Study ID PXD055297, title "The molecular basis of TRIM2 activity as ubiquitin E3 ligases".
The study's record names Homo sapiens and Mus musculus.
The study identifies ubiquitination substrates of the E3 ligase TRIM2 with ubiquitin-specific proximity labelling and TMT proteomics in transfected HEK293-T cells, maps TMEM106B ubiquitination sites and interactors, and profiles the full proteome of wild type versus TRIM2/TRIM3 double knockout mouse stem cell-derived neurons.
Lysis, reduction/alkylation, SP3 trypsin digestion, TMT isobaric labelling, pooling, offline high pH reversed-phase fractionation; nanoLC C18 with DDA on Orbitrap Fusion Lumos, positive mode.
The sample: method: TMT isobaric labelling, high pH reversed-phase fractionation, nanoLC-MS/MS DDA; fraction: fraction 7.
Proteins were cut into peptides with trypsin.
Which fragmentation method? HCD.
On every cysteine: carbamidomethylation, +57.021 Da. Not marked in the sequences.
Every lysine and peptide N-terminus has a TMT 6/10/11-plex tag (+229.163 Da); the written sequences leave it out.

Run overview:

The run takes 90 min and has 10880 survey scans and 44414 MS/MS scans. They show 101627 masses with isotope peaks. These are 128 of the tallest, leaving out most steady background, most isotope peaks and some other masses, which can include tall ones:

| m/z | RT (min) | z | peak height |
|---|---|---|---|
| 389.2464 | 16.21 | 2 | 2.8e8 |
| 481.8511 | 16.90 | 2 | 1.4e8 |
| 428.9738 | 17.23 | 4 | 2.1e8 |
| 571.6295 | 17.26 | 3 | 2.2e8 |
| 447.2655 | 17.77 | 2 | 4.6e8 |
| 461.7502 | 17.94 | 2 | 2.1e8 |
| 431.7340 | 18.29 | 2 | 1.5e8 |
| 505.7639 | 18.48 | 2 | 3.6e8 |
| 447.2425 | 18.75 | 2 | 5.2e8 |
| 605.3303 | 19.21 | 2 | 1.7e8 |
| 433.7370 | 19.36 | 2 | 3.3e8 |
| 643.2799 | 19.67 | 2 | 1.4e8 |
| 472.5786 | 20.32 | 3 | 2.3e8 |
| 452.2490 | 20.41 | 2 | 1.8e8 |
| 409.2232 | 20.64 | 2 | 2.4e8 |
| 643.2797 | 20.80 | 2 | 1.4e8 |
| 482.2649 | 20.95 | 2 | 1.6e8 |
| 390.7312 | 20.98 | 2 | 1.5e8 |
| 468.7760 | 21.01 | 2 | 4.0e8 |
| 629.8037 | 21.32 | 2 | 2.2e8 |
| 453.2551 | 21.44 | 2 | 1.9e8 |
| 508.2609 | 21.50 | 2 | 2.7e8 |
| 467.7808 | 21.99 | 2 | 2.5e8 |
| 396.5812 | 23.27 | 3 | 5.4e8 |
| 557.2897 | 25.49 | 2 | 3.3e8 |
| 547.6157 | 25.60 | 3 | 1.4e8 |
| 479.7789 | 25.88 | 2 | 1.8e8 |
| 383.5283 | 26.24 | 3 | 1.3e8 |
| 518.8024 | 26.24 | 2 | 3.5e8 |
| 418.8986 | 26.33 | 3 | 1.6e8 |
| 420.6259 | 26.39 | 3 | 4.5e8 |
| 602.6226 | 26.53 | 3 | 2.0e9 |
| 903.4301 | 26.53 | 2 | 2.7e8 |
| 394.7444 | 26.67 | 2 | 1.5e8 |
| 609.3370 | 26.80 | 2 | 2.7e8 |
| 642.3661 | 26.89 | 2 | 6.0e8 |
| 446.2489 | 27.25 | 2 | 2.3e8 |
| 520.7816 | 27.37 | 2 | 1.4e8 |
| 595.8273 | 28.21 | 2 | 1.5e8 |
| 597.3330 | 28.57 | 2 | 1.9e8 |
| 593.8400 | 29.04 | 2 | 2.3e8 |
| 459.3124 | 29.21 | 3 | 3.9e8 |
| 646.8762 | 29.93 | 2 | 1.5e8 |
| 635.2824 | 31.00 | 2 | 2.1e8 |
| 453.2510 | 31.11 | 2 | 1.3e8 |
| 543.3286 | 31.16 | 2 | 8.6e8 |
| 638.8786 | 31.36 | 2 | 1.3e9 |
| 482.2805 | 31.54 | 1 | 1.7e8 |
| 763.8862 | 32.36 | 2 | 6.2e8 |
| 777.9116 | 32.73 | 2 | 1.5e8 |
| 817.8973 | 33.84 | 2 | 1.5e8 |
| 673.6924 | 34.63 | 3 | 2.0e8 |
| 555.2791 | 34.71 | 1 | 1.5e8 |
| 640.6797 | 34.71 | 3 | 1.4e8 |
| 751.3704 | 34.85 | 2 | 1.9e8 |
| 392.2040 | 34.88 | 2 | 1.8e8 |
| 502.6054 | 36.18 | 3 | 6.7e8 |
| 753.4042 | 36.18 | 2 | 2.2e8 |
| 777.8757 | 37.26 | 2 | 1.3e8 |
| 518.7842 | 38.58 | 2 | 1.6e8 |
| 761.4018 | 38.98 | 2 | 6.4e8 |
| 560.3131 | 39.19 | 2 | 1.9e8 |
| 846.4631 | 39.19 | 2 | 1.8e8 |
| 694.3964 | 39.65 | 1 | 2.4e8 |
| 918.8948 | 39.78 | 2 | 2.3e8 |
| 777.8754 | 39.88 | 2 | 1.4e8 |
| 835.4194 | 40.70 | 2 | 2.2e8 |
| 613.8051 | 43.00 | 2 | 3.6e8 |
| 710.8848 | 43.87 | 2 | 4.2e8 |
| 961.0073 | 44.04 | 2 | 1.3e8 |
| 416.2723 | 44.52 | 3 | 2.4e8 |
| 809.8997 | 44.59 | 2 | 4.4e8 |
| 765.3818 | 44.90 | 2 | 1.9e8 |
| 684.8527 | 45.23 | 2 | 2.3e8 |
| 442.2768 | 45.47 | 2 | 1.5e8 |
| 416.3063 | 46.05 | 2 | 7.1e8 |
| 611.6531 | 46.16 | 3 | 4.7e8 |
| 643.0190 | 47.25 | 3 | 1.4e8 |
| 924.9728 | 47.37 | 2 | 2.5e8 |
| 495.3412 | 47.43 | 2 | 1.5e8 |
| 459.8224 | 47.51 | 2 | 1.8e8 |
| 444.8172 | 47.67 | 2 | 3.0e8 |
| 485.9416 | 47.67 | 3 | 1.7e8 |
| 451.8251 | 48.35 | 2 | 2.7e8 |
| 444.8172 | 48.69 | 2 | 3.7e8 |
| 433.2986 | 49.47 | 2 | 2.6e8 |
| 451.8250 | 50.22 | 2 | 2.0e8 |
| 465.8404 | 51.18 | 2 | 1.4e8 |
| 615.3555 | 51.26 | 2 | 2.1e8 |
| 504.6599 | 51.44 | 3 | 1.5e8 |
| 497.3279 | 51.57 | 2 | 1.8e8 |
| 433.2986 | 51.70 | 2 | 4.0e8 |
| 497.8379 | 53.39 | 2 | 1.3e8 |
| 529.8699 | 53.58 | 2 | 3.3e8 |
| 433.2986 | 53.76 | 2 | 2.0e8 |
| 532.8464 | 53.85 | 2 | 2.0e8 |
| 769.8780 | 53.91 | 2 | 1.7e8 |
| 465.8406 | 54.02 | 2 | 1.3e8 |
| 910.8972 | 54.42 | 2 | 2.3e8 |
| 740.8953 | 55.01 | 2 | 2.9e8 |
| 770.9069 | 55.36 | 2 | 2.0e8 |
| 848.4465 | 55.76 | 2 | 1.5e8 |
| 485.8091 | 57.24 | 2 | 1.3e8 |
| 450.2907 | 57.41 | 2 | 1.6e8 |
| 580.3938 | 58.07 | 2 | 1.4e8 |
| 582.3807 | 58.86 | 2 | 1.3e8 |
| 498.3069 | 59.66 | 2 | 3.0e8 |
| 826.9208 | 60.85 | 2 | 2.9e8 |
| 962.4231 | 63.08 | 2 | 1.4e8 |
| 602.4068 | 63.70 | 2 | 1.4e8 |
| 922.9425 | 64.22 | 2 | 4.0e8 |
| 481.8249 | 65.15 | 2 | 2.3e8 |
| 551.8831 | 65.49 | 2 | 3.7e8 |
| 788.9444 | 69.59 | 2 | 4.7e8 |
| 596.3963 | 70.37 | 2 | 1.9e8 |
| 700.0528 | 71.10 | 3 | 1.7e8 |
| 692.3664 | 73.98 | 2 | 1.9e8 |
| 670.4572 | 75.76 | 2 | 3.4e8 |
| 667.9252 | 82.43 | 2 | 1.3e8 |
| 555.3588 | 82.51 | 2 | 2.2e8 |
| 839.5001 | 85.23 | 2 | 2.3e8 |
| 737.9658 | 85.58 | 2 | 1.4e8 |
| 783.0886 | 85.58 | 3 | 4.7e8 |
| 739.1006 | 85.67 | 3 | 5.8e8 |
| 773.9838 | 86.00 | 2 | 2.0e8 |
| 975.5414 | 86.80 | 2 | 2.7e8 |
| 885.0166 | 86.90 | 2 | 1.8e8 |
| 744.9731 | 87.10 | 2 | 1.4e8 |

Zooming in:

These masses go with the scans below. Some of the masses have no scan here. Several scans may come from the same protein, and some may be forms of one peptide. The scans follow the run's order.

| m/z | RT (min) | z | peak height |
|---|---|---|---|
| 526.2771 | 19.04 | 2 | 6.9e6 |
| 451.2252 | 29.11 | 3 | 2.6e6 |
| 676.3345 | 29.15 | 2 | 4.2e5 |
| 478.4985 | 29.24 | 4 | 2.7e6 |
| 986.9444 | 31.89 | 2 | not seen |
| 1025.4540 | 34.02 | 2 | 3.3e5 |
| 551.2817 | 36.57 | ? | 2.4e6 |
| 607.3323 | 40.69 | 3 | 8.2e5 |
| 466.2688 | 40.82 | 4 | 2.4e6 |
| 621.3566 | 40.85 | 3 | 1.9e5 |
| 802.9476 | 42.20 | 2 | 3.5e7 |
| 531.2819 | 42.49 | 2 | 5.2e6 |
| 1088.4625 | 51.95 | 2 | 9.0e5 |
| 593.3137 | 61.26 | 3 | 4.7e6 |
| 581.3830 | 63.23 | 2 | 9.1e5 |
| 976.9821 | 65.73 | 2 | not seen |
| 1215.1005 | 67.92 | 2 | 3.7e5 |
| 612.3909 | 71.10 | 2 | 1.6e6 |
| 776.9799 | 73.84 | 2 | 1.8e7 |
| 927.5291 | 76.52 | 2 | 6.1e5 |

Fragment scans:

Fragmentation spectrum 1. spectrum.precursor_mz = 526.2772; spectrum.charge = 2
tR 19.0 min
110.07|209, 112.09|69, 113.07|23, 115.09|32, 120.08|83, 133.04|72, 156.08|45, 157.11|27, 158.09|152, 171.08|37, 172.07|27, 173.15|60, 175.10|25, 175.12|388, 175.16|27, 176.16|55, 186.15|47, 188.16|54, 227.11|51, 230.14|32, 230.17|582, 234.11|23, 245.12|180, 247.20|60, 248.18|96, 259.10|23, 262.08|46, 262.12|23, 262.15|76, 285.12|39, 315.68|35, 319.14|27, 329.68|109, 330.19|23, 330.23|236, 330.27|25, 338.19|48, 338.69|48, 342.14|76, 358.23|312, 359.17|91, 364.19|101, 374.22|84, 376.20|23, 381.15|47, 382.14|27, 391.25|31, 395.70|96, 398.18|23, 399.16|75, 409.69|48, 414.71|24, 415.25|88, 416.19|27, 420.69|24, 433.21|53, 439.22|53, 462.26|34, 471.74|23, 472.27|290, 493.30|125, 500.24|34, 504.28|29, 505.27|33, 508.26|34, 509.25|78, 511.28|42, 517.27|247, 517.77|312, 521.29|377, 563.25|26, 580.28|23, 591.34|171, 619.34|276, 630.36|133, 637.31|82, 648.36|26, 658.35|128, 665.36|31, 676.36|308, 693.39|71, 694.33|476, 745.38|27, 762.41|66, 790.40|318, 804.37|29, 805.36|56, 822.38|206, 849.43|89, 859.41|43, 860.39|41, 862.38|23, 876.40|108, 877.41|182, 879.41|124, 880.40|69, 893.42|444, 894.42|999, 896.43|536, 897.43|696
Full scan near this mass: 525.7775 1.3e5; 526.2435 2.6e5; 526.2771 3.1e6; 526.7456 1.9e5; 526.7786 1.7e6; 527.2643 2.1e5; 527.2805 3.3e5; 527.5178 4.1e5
Peptide: QGGFGNSR (confidence 99%)
Fragment matches: 175.12 (y(1)); 262.15 (y(2)); 376.20 (y(3)); 433.21 (y(4)); 580.28 (y(5)); 637.31 (y(6)); 694.33 (y(7)); 358.23 (b(1)); 415.25 (b(2)); 472.27 (b(3)); 619.34 (b(4)); 676.36 (b(5)); 790.40 (b(6)); 157.11 (y(1)-H2O); 158.09 (y(1)-NH3); 245.12 (y(2)-NH3); 359.17 (y(3)-NH3); 416.19 (y(4)-NH3); 563.25 (y(5)-NH3); 658.35 (b(5)-H2O); 330.23 (a(1)); 591.34 (a(4)); 648.36 (a(5)); 762.41 (a(6)); 517.27 (precursor-H2O++); 517.77 (precursor-NH3++); 259.10 (GNS internal); 319.14 (FGN internal); 112.09 (imm. R-NH3); 120.08 (imm. F); 230.17 (intact tag)

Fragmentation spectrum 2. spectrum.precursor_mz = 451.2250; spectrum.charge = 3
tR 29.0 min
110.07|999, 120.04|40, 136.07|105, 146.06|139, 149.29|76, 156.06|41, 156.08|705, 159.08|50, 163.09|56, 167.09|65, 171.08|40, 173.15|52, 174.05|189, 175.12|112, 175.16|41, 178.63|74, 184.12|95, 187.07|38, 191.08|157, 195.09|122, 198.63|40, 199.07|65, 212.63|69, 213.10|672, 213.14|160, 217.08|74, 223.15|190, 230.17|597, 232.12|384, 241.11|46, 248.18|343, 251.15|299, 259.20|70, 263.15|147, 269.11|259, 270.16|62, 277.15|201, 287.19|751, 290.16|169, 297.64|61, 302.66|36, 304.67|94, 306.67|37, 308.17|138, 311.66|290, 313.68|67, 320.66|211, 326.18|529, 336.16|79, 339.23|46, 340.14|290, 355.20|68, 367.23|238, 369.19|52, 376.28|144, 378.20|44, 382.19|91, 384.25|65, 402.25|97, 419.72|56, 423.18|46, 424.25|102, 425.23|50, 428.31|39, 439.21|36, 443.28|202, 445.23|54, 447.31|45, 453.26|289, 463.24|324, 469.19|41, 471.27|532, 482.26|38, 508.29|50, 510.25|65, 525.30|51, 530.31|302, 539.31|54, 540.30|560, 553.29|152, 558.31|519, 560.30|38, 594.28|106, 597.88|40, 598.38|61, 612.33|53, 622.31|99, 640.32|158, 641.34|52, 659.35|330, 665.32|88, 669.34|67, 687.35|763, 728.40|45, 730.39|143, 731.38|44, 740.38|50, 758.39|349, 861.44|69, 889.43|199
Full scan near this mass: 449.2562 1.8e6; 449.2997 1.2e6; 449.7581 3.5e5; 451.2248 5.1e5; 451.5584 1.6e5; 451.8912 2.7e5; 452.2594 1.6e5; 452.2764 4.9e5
Peptide: GPSSEAMHLGH (confidence 99%)
Fragment matches: 156.08 (y(1)); 213.10 (y(2)); 326.18 (y(3)); 463.24 (y(4)); 232.12 (y(4)++); 594.28 (y(5)); 297.64 (y(5)++); 665.32 (y(6)); 287.19 (b(1)); 384.25 (b(2)); 471.27 (b(3)); 558.31 (b(4)); 687.35 (b(5)); 758.39 (b(6)); 889.43 (b(7)); 195.09 (y(2)-H2O); 308.17 (y(3)-H2O); 445.23 (y(4)-H2O); 453.26 (b(3)-H2O); 540.30 (b(4)-H2O); 669.34 (b(5)-H2O); 740.38 (b(6)-H2O); 259.20 (a(1)); 443.28 (a(3)); 530.31 (a(4)); 659.35 (a(5)); 730.39 (a(6)); 861.44 (a(7)); 199.07 (SE-H2O internal); 217.08 (SE internal); 223.15 (HL-CO internal); 241.11 (MH-CO internal); 251.15 (HL internal); 269.11 (MH internal); 340.14 (AMH internal); 382.19 (MHL internal); 439.21 (MHLG internal); 110.07 (imm. H); 230.17 (intact tag)

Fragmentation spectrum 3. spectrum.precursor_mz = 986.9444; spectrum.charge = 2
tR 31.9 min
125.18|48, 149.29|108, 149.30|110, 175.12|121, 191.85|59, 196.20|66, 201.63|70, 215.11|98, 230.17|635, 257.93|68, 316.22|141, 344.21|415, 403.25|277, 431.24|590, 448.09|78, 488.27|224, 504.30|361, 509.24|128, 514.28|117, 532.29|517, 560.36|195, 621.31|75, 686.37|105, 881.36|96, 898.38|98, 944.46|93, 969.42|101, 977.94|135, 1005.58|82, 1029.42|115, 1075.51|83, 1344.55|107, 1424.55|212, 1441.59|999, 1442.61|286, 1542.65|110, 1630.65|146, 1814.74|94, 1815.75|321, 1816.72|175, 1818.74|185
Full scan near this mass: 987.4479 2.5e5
Peptide: NSTPGGGSGMGGSGMGGYGR (confidence 90%)
Fragment matches: 175.12 (y(1)); 509.24 (y(5)); 898.38 (y(10)); 1029.42 (y(11)); 1344.55 (y(16)); 1441.59 (y(17)); 1542.65 (y(18)); 344.21 (b(1)); 431.24 (b(2)); 532.29 (b(3)); 686.37 (b(5)); 944.46 (b(9)); 1075.51 (b(10)); 215.11 (y(2)-NH3); 881.36 (y(10)-NH3); 1424.55 (y(17)-NH3); 514.28 (b(3)-H2O); 316.22 (a(1)); 403.25 (a(2)); 504.30 (a(3)); 977.94 (precursor-H2O++); 230.17 (intact tag)

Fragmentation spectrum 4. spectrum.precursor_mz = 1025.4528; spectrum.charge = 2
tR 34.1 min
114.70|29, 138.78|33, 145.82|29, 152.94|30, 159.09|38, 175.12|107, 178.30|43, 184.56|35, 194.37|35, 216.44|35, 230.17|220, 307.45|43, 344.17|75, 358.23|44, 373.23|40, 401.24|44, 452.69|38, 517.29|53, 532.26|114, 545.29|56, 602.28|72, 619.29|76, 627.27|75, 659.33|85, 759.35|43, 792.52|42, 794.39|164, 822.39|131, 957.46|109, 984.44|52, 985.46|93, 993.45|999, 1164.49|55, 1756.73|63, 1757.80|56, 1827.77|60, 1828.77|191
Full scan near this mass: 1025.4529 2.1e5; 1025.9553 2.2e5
Peptide: GGGGSGGYYGQGGM[+15.9949]SGGGWR (confidence 90%)
Fragment matches: 175.12 (y(1)); 532.26 (y(5)); 619.29 (y(6)); 401.24 (b(3)); 545.29 (b(5)); 659.33 (b(7)); 822.39 (b(8)); 985.46 (b(9)); 344.17 (y(2)-NH3); 759.35 (y(8)-CH4SO); 373.23 (a(3)); 794.39 (a(8)); 957.46 (a(9)); 993.45 (precursor-CH4SO++); 159.09 (imm. W); 230.17 (intact tag)

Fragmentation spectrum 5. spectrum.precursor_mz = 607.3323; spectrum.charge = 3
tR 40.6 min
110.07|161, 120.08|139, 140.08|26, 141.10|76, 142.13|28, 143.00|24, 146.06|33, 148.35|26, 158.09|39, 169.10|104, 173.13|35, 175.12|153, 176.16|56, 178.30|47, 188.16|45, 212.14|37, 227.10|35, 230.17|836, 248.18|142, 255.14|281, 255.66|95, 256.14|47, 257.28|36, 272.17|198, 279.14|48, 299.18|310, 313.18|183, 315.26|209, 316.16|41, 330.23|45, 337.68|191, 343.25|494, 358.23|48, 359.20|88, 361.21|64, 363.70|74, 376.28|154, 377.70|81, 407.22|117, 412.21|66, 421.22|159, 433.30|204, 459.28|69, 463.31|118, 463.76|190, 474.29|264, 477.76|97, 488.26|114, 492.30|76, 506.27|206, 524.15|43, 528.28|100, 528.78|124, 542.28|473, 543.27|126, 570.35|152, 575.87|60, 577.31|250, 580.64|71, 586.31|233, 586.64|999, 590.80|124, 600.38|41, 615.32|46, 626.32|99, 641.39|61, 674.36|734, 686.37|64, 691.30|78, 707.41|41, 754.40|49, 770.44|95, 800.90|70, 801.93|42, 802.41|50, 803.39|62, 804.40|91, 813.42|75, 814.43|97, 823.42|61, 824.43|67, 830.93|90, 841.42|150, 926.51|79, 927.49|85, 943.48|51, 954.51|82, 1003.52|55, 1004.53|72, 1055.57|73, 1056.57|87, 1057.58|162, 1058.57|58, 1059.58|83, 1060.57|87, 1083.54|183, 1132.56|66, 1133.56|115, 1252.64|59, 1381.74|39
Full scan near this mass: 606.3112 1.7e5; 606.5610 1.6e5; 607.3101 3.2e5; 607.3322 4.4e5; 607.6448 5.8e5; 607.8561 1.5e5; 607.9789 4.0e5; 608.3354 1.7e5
Peptide: unidentified

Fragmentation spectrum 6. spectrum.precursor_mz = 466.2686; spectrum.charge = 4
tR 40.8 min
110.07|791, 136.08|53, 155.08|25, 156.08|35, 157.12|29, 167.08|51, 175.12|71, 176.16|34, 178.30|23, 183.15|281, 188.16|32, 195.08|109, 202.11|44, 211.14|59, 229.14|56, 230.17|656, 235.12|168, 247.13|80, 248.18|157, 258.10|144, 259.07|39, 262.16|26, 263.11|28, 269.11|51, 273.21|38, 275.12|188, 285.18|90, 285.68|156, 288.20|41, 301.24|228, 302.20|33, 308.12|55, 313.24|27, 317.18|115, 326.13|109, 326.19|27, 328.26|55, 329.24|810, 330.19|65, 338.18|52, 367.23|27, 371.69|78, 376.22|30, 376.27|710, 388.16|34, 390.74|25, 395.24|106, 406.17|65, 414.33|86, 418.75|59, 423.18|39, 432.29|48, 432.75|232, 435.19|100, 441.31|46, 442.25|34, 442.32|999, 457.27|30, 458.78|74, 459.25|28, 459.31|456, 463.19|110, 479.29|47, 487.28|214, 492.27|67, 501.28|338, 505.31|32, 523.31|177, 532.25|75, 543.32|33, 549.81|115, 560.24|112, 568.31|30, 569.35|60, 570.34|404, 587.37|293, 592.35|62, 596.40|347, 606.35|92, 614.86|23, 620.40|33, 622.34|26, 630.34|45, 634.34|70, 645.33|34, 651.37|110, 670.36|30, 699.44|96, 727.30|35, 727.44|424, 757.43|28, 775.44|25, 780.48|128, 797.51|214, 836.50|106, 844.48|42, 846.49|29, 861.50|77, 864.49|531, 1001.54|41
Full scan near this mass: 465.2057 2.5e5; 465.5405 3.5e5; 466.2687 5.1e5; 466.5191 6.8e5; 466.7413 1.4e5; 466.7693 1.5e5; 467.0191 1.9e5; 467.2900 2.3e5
Peptide: VLPGMHHPIQM[+15.9949]K (confidence 99%)
Fragment matches: 376.27 (y(1)); 523.31 (y(2)); 262.16 (y(2)++); 651.37 (y(3)); 326.19 (y(3)++); 861.50 (y(5)); 568.31 (y(7)++); 329.24 (b(1)); 442.32 (b(2)); 596.40 (b(4)); 727.44 (b(5)); 864.49 (b(6)); 432.75 (b(6)++); 501.28 (b(7)++); 549.81 (b(8)++); 606.35 (b(9)++); 459.31 (y(2)-CH4SO); 587.37 (y(3)-CH4SO); 634.34 (y(3)-NH3); 797.51 (y(5)-CH4SO); 844.48 (y(5)-NH3); 846.49 (b(6)-H2O); 492.27 (b(7)-H2O++); 301.24 (a(1)); 414.33 (a(2)); 699.44 (a(5)); 836.50 (a(6)); 155.08 (PG internal); 183.15 (LP-CO internal); 211.14 (LP internal); 235.12 (HP internal); 247.13 (HH-CO internal); 269.11 (MH internal); 275.12 (HH internal); 326.13 (GMH internal); 406.17 (MHH internal); 423.18 (PGMH internal); 463.19 (GMHH internal); 560.24 (PGMHH internal); 110.07 (imm. H); 230.17 (intact tag)

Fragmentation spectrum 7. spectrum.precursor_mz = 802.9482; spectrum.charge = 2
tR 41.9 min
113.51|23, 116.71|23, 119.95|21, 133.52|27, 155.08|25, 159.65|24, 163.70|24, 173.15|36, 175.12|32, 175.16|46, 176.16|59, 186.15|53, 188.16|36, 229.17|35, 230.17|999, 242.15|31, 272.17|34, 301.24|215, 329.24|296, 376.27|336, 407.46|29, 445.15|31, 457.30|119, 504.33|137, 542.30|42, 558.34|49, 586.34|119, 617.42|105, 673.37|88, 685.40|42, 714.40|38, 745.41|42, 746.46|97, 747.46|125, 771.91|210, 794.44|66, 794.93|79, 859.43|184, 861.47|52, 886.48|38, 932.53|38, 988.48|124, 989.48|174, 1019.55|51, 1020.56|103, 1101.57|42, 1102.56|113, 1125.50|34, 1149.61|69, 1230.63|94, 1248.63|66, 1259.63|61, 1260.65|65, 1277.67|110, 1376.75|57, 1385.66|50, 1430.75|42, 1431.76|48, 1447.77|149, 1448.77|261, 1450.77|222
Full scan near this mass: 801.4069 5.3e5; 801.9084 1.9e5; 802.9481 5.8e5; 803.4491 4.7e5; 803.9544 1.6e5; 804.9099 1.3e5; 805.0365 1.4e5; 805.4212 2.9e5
Peptide: VQESADELQK (confidence 99%)
Fragment matches: 376.27 (y(1)); 504.33 (y(2)); 617.42 (y(3)); 746.46 (y(4)); 932.53 (y(6)); 1019.55 (y(7)); 329.24 (b(1)); 457.30 (b(2)); 586.34 (b(3)); 673.37 (b(4)); 859.43 (b(6)); 988.48 (b(7)); 1259.63 (y(9)-NH3); 301.24 (a(1)); 558.34 (a(3)); 794.44 (precursor-NH3++); 230.17 (intact tag)

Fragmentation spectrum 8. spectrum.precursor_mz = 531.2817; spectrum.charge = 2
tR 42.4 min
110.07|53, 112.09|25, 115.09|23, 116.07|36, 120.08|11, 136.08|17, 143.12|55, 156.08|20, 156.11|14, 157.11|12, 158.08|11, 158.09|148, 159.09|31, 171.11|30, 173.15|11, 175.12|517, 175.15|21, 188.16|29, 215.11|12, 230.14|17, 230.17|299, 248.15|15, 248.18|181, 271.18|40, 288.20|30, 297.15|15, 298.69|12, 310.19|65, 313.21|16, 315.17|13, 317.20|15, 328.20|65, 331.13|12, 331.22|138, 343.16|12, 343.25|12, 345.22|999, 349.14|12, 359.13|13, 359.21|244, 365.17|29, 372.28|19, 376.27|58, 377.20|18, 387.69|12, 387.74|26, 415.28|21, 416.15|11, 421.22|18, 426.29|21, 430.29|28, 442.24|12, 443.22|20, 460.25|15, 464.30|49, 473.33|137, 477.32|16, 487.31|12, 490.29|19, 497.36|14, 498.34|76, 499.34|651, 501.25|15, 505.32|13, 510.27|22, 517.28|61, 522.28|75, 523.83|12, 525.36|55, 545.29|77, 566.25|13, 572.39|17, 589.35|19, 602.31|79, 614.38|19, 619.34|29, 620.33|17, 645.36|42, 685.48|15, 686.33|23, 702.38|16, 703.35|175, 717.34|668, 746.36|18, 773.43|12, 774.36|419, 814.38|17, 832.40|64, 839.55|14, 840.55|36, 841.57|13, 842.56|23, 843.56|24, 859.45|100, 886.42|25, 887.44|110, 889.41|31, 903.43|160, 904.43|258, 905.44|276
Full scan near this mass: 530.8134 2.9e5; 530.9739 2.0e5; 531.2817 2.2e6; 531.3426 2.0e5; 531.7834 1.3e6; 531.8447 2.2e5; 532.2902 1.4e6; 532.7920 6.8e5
Peptide: EWGDGIR (confidence 99%)
Fragment matches: 175.12 (y(1)); 288.20 (y(2)); 345.22 (y(3)); 460.25 (y(4)); 517.28 (y(5)); 703.35 (y(6)); 359.21 (b(1)); 545.29 (b(2)); 602.31 (b(3)); 717.34 (b(4)); 774.36 (b(5)); 157.11 (y(1)-H2O); 158.09 (y(1)-NH3); 271.18 (y(2)-NH3); 328.20 (y(3)-NH3); 442.24 (y(4)-H2O); 443.22 (y(4)-NH3); 686.33 (y(6)-NH3); 331.22 (a(1)); 746.36 (a(5)); 522.28 (precursor-H2O++); 143.12 (GI-CO internal); 171.11 (GI internal); 343.16 (GDGI internal); 359.13 (WGD internal); 416.15 (WGDG internal); 112.09 (imm. R-NH3); 159.09 (imm. W); 230.17 (intact tag)

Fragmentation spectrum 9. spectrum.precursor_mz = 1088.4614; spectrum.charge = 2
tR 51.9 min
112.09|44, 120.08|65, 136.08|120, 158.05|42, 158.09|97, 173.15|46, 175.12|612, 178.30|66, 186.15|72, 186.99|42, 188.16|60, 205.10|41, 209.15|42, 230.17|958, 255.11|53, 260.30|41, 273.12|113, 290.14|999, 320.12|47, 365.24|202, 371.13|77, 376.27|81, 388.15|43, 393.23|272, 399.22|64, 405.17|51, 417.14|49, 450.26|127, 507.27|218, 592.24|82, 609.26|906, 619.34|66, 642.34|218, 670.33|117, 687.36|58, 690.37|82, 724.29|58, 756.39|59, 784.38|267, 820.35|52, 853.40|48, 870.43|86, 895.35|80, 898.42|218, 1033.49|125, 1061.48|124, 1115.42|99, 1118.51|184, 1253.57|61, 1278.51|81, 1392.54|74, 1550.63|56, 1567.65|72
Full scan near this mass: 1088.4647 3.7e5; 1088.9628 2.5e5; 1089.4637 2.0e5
Peptide: YGGYNNYGYGNDGFDDR (confidence 99%)
Fragment matches: 175.12 (y(1)); 290.14 (y(2)); 405.17 (y(3)); 609.26 (y(5)); 724.29 (y(6)); 895.35 (y(8)); 1115.42 (y(10)); 1278.51 (y(11)); 1392.54 (y(12)); 393.23 (b(1)); 450.26 (b(2)); 507.27 (b(3)); 670.33 (b(4)); 784.38 (b(5)); 898.42 (b(6)); 1061.48 (b(7)); 1118.51 (b(8)); 1567.65 (b(12)); 158.09 (y(1)-NH3); 273.12 (y(2)-NH3); 388.15 (y(3)-NH3); 592.24 (y(5)-NH3); 1550.63 (b(12)-NH3); 365.24 (a(1)); 642.34 (a(4)); 870.43 (a(6)); 1033.49 (a(7)); 205.10 (GF internal); 320.12 (DGF internal); 112.09 (imm. R-NH3); 120.08 (imm. F); 136.08 (imm. Y); 230.17 (intact tag)

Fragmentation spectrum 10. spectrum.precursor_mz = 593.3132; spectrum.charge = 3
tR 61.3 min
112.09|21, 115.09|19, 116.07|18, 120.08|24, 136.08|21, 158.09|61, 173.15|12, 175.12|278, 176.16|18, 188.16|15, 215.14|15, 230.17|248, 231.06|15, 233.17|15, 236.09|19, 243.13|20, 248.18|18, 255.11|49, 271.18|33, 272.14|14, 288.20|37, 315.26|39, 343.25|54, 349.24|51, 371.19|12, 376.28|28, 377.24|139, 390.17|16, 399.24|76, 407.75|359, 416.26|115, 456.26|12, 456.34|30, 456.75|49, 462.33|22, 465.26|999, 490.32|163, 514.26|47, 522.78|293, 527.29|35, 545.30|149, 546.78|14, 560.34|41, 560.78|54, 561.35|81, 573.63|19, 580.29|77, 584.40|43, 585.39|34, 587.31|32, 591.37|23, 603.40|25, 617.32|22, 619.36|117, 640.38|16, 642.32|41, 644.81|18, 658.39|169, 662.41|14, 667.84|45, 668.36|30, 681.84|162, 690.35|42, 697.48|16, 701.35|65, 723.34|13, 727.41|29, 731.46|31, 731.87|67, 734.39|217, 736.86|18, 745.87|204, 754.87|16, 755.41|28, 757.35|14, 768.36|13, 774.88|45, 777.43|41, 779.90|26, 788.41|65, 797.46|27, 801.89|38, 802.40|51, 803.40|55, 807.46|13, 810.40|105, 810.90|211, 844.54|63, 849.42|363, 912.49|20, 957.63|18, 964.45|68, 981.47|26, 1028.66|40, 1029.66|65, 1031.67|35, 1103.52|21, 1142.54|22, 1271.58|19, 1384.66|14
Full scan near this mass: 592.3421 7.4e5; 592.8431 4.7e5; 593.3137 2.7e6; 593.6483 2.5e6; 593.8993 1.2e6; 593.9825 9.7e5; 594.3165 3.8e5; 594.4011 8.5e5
Peptide: FLEDDDRLEQIR (confidence 99%)
Fragment matches: 175.12 (y(1)); 288.20 (y(2)); 416.26 (y(3)); 545.30 (y(4)); 658.39 (y(5)); 407.75 (y(6)++); 465.26 (y(7)++); 522.78 (y(8)++); 580.29 (y(9)++); 644.81 (y(10)++); 701.35 (y(11)++); 377.24 (b(1)); 490.32 (b(2)); 619.36 (b(3)); 734.39 (b(4)); 849.42 (b(5)); 964.45 (b(6)); 560.78 (b(7)++); 617.32 (b(8)++); 681.84 (b(9)++); 745.87 (b(10)++); 158.09 (y(1)-NH3); 271.18 (y(2)-NH3); 399.24 (y(3)-NH3); 527.29 (y(4)-H2O); 640.38 (y(5)-H2O); 797.46 (y(6)-NH3); 912.49 (y(7)-NH3); 456.26 (y(7)-H2O++); 456.75 (y(7)-NH3++); 514.26 (y(8)-NH3++); 1142.54 (y(9)-NH3); 1271.58 (y(10)-NH3); 1384.66 (y(11)-NH3); 1103.52 (b(7)-NH3); 736.86 (b(10)-H2O++); 349.24 (a(1)); 462.33 (a(2)); 591.37 (a(3)); 587.31 (precursor-H2O+++); 215.14 (LE-CO internal); 231.06 (DD internal); 243.13 (LE internal); 272.14 (DR internal); 371.19 (LEQ internal); 112.09 (imm. R-NH3); 120.08 (imm. F); 230.17 (intact tag)

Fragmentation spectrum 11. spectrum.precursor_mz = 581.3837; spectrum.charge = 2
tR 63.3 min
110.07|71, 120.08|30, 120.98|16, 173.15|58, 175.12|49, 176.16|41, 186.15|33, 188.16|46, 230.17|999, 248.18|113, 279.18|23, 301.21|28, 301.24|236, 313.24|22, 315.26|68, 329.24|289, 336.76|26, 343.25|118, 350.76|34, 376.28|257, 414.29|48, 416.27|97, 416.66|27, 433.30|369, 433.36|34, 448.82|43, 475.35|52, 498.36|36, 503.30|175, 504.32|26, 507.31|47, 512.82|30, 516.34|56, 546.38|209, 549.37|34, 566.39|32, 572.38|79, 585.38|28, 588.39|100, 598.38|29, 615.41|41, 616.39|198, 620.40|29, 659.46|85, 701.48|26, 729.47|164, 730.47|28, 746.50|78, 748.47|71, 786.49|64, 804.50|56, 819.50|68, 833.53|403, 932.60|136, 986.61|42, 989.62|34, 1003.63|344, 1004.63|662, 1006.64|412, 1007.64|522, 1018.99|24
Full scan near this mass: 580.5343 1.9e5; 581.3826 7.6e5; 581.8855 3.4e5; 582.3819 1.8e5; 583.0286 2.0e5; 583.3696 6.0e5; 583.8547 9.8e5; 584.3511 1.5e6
Peptide: VSSLLGK (confidence 90%) or VSSILGK (confidence 10%)
Fragment matches for the first candidate: 376.28 (y(1)); 433.30 (y(2)); 546.38 (y(3)); 659.46 (y(4)); 746.50 (y(5)); 833.53 (y(6)); 329.24 (b(1)); 416.27 (b(2)); 503.30 (b(3)); 616.39 (b(4)); 729.47 (b(5)); 786.49 (b(6)); 598.38 (b(4)-H2O); 301.24 (a(1)); 588.39 (a(4)); 701.48 (a(5)); 572.38 (precursor-H2O++); 230.17 (intact tag)

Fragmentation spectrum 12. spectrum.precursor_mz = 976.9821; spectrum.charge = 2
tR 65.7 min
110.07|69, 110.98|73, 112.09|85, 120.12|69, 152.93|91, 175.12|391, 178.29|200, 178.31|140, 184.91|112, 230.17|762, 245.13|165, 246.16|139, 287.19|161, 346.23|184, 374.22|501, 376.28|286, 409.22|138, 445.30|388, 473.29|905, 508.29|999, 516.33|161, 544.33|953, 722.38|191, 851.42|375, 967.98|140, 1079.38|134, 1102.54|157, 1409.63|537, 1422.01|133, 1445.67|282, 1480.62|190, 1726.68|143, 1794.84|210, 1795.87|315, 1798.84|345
Peptide: GSVAPSQMDEVDVFSR (confidence 99%)
Fragment matches: 175.12 (y(1)); 409.22 (y(3)); 508.29 (y(4)); 722.38 (y(6)); 851.42 (y(7)); 1409.63 (y(12)); 287.19 (b(1)); 374.22 (b(2)); 473.29 (b(3)); 544.33 (b(4)); 1102.54 (b(9)); 1445.67 (b(12)); 245.13 (y(2)-NH3); 346.23 (a(2)); 445.30 (a(3)); 516.33 (a(4)); 967.98 (precursor-H2O++); 112.09 (imm. R-NH3); 230.17 (intact tag)

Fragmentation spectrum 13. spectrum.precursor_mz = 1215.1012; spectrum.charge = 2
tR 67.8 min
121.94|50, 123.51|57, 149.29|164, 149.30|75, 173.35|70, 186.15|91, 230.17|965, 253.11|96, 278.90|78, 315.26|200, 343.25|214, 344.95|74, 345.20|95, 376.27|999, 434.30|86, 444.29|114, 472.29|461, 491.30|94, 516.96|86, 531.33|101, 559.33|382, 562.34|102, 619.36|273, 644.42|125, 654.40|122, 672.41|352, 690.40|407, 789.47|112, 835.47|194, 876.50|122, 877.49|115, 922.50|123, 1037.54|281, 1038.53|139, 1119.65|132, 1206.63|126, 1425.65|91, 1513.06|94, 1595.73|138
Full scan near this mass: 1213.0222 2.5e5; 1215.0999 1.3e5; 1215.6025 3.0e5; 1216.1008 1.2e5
Peptide: LESLYSDEEEESVAGADK (confidence 99%)
Fragment matches: 376.27 (y(1)); 491.30 (y(2)); 562.34 (y(3)); 619.36 (y(4)); 690.40 (y(5)); 789.47 (y(6)); 876.50 (y(7)); 343.25 (b(1)); 472.29 (b(2)); 559.33 (b(3)); 672.41 (b(4)); 835.47 (b(5)); 922.50 (b(6)); 1037.54 (b(7)); 654.40 (b(4)-H2O); 315.26 (a(1)); 531.33 (a(3)); 644.42 (a(4)); 230.17 (intact tag)

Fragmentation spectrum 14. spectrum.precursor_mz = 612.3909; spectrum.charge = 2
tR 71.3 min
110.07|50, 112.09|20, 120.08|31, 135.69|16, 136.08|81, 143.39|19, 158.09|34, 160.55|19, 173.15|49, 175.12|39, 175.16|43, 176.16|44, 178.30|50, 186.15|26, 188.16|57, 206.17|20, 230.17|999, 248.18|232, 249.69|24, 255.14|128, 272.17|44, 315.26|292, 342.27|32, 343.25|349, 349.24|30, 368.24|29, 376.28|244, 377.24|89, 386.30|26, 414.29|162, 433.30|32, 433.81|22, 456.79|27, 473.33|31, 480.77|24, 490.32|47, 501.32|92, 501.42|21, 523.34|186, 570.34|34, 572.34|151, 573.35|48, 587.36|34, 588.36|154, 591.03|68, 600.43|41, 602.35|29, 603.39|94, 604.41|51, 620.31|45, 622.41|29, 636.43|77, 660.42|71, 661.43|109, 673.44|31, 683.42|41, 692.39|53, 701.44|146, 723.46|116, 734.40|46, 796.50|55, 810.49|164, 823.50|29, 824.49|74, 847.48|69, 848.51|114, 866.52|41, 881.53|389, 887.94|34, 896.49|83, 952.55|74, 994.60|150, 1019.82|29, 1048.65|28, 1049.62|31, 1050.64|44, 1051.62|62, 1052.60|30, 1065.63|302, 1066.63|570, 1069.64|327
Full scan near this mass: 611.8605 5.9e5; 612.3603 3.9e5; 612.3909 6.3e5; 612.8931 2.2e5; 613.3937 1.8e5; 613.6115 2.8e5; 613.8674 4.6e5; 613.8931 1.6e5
Peptide: IASSLFK (confidence 99%)
Fragment matches: 376.28 (y(1)); 523.34 (y(2)); 636.43 (y(3)); 723.46 (y(4)); 810.49 (y(5)); 881.53 (y(6)); 343.25 (b(1)); 414.29 (b(2)); 501.32 (b(3)); 588.36 (b(4)); 701.44 (b(5)); 848.51 (b(6)); 570.34 (b(4)-H2O); 683.42 (b(5)-H2O); 315.26 (a(1)); 386.30 (a(2)); 473.33 (a(3)); 673.44 (a(5)); 603.39 (precursor-H2O++); 120.08 (imm. F); 230.17 (intact tag)

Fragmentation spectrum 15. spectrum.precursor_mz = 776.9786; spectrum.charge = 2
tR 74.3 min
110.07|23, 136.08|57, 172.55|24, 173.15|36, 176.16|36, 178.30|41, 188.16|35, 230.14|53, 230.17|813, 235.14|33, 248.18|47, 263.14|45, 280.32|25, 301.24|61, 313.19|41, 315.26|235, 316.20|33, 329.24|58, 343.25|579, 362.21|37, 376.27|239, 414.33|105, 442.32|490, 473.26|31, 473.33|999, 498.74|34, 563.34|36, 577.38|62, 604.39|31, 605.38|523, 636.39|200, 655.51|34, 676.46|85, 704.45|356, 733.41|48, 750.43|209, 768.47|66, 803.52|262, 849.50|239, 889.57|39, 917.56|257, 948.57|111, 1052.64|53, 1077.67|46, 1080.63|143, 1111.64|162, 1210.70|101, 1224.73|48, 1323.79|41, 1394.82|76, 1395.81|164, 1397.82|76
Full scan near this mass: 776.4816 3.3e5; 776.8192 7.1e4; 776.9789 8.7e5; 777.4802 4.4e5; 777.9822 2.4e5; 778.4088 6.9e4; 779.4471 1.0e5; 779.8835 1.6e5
Peptide: LVYVVNYPK (confidence 99%)
Fragment matches: 376.27 (y(1)); 473.33 (y(2)); 636.39 (y(3)); 750.43 (y(4)); 849.50 (y(5)); 948.57 (y(6)); 1111.64 (y(7)); 1210.70 (y(8)); 343.25 (b(1)); 442.32 (b(2)); 605.38 (b(3)); 704.45 (b(4)); 803.52 (b(5)); 917.56 (b(6)); 1080.63 (b(7)); 733.41 (y(4)-NH3); 315.26 (a(1)); 414.33 (a(2)); 577.38 (a(3)); 676.46 (a(4)); 889.57 (a(6)); 768.47 (precursor-NH3++); 235.14 (VY-CO internal); 263.14 (VY internal); 313.19 (VVN internal); 362.21 (VYV internal); 136.08 (imm. Y); 230.17 (intact tag)

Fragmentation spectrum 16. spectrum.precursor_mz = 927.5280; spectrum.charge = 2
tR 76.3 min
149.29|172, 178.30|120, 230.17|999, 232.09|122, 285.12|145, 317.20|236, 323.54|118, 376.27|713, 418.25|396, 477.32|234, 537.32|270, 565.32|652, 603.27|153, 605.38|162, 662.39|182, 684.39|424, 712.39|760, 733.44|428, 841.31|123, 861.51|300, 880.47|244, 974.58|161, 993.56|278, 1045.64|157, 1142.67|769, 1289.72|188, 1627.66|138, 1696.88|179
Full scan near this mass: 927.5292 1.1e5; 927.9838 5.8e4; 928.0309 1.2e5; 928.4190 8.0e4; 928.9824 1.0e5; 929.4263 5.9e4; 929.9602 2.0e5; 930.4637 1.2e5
Peptide: STFFPALQGAQTK (confidence 99%)
Fragment matches: 376.27 (y(1)); 477.32 (y(2)); 605.38 (y(3)); 733.44 (y(5)); 861.51 (y(6)); 974.58 (y(7)); 1142.67 (y(9)); 1289.72 (y(10)); 317.20 (b(1)); 418.25 (b(2)); 565.32 (b(3)); 712.39 (b(4)); 880.47 (b(6)); 993.56 (b(7)); 537.32 (a(3)); 684.39 (a(4)); 230.17 (intact tag)

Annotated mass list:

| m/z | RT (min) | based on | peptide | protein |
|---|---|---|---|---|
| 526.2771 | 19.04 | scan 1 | QGGFGNSR | Tardbp |
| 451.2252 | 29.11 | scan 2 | GPSSEAMHLGH | Wars1 |
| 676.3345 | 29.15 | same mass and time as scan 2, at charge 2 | GPSSEAMHLGH | Wars1 |
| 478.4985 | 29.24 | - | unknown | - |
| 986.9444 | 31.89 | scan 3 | NSTPGGGSGMGGSGMGGYGR | HNRNPH3 |
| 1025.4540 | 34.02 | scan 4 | GGGGSGGYYGQGGM[+15.9949]SGGGWR | HNRNPH3 |
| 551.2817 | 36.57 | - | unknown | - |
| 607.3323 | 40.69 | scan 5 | unknown | - |
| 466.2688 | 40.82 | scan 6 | VLPGMHHPIQM[+15.9949]K | Celf1 |
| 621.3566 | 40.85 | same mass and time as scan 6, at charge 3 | VLPGMHHPIQM[+15.9949]K | Celf1 |
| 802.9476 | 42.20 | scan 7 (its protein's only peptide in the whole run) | VQESADELQK | Arf5 (rests on one peptide) |
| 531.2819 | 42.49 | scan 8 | EWGDGIR | Slc12a4 (or a close relative) |
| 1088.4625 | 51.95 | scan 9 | YGGYNNYGYGNDGFDDR | HNRNPH3 |
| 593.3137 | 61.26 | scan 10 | FLEDDDRLEQIR | Wars1 |
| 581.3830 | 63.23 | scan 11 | VSSLLGK | Slc12a4 |
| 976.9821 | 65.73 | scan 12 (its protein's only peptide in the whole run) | GSVAPSQMDEVDVFSR | Uncharacterized protein FLJ45252 homolog (Q6PIU9) (rests on one peptide) |
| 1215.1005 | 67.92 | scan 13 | LESLYSDEEEESVAGADK | Slc12a4 |
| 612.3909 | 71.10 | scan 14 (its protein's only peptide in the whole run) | IASSLFK | Bak1 (rests on one peptide) |
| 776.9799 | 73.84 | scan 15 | LVYVVNYPK | Tardbp |
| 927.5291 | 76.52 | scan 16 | STFFPALQGAQTK | Wars1 |

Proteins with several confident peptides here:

- Scans 1 and 15: 2 peptides of TAR DNA-binding protein 43 (Tardbp, Q921F2). These scans cover residues 71-79 and 286-293 of its 414 residues.
- Scans 2, 10 and 16: 3 peptides of Tryptophan--tRNA ligase, cytoplasmic (Wars1, P32921). These scans cover residues 167-177, 341-353 and 410-421 of its 481 residues.
- Scans 3, 4 and 9: 3 peptides of Heterogeneous nuclear ribonucleoprotein H3 (HNRNPH3, P31942, Homo sapiens). These scans cover residues 153-169, 268-287 and 324-343 of its 346 residues.
- Scans 8, 11 and 13: 3 peptides of Solute carrier family 12 member 4 (Slc12a4, Q9JIS8). These scans cover residues 79-85, 660-666 and 962-979 of its 1085 residues. 1 of the peptides could also come from a close relative.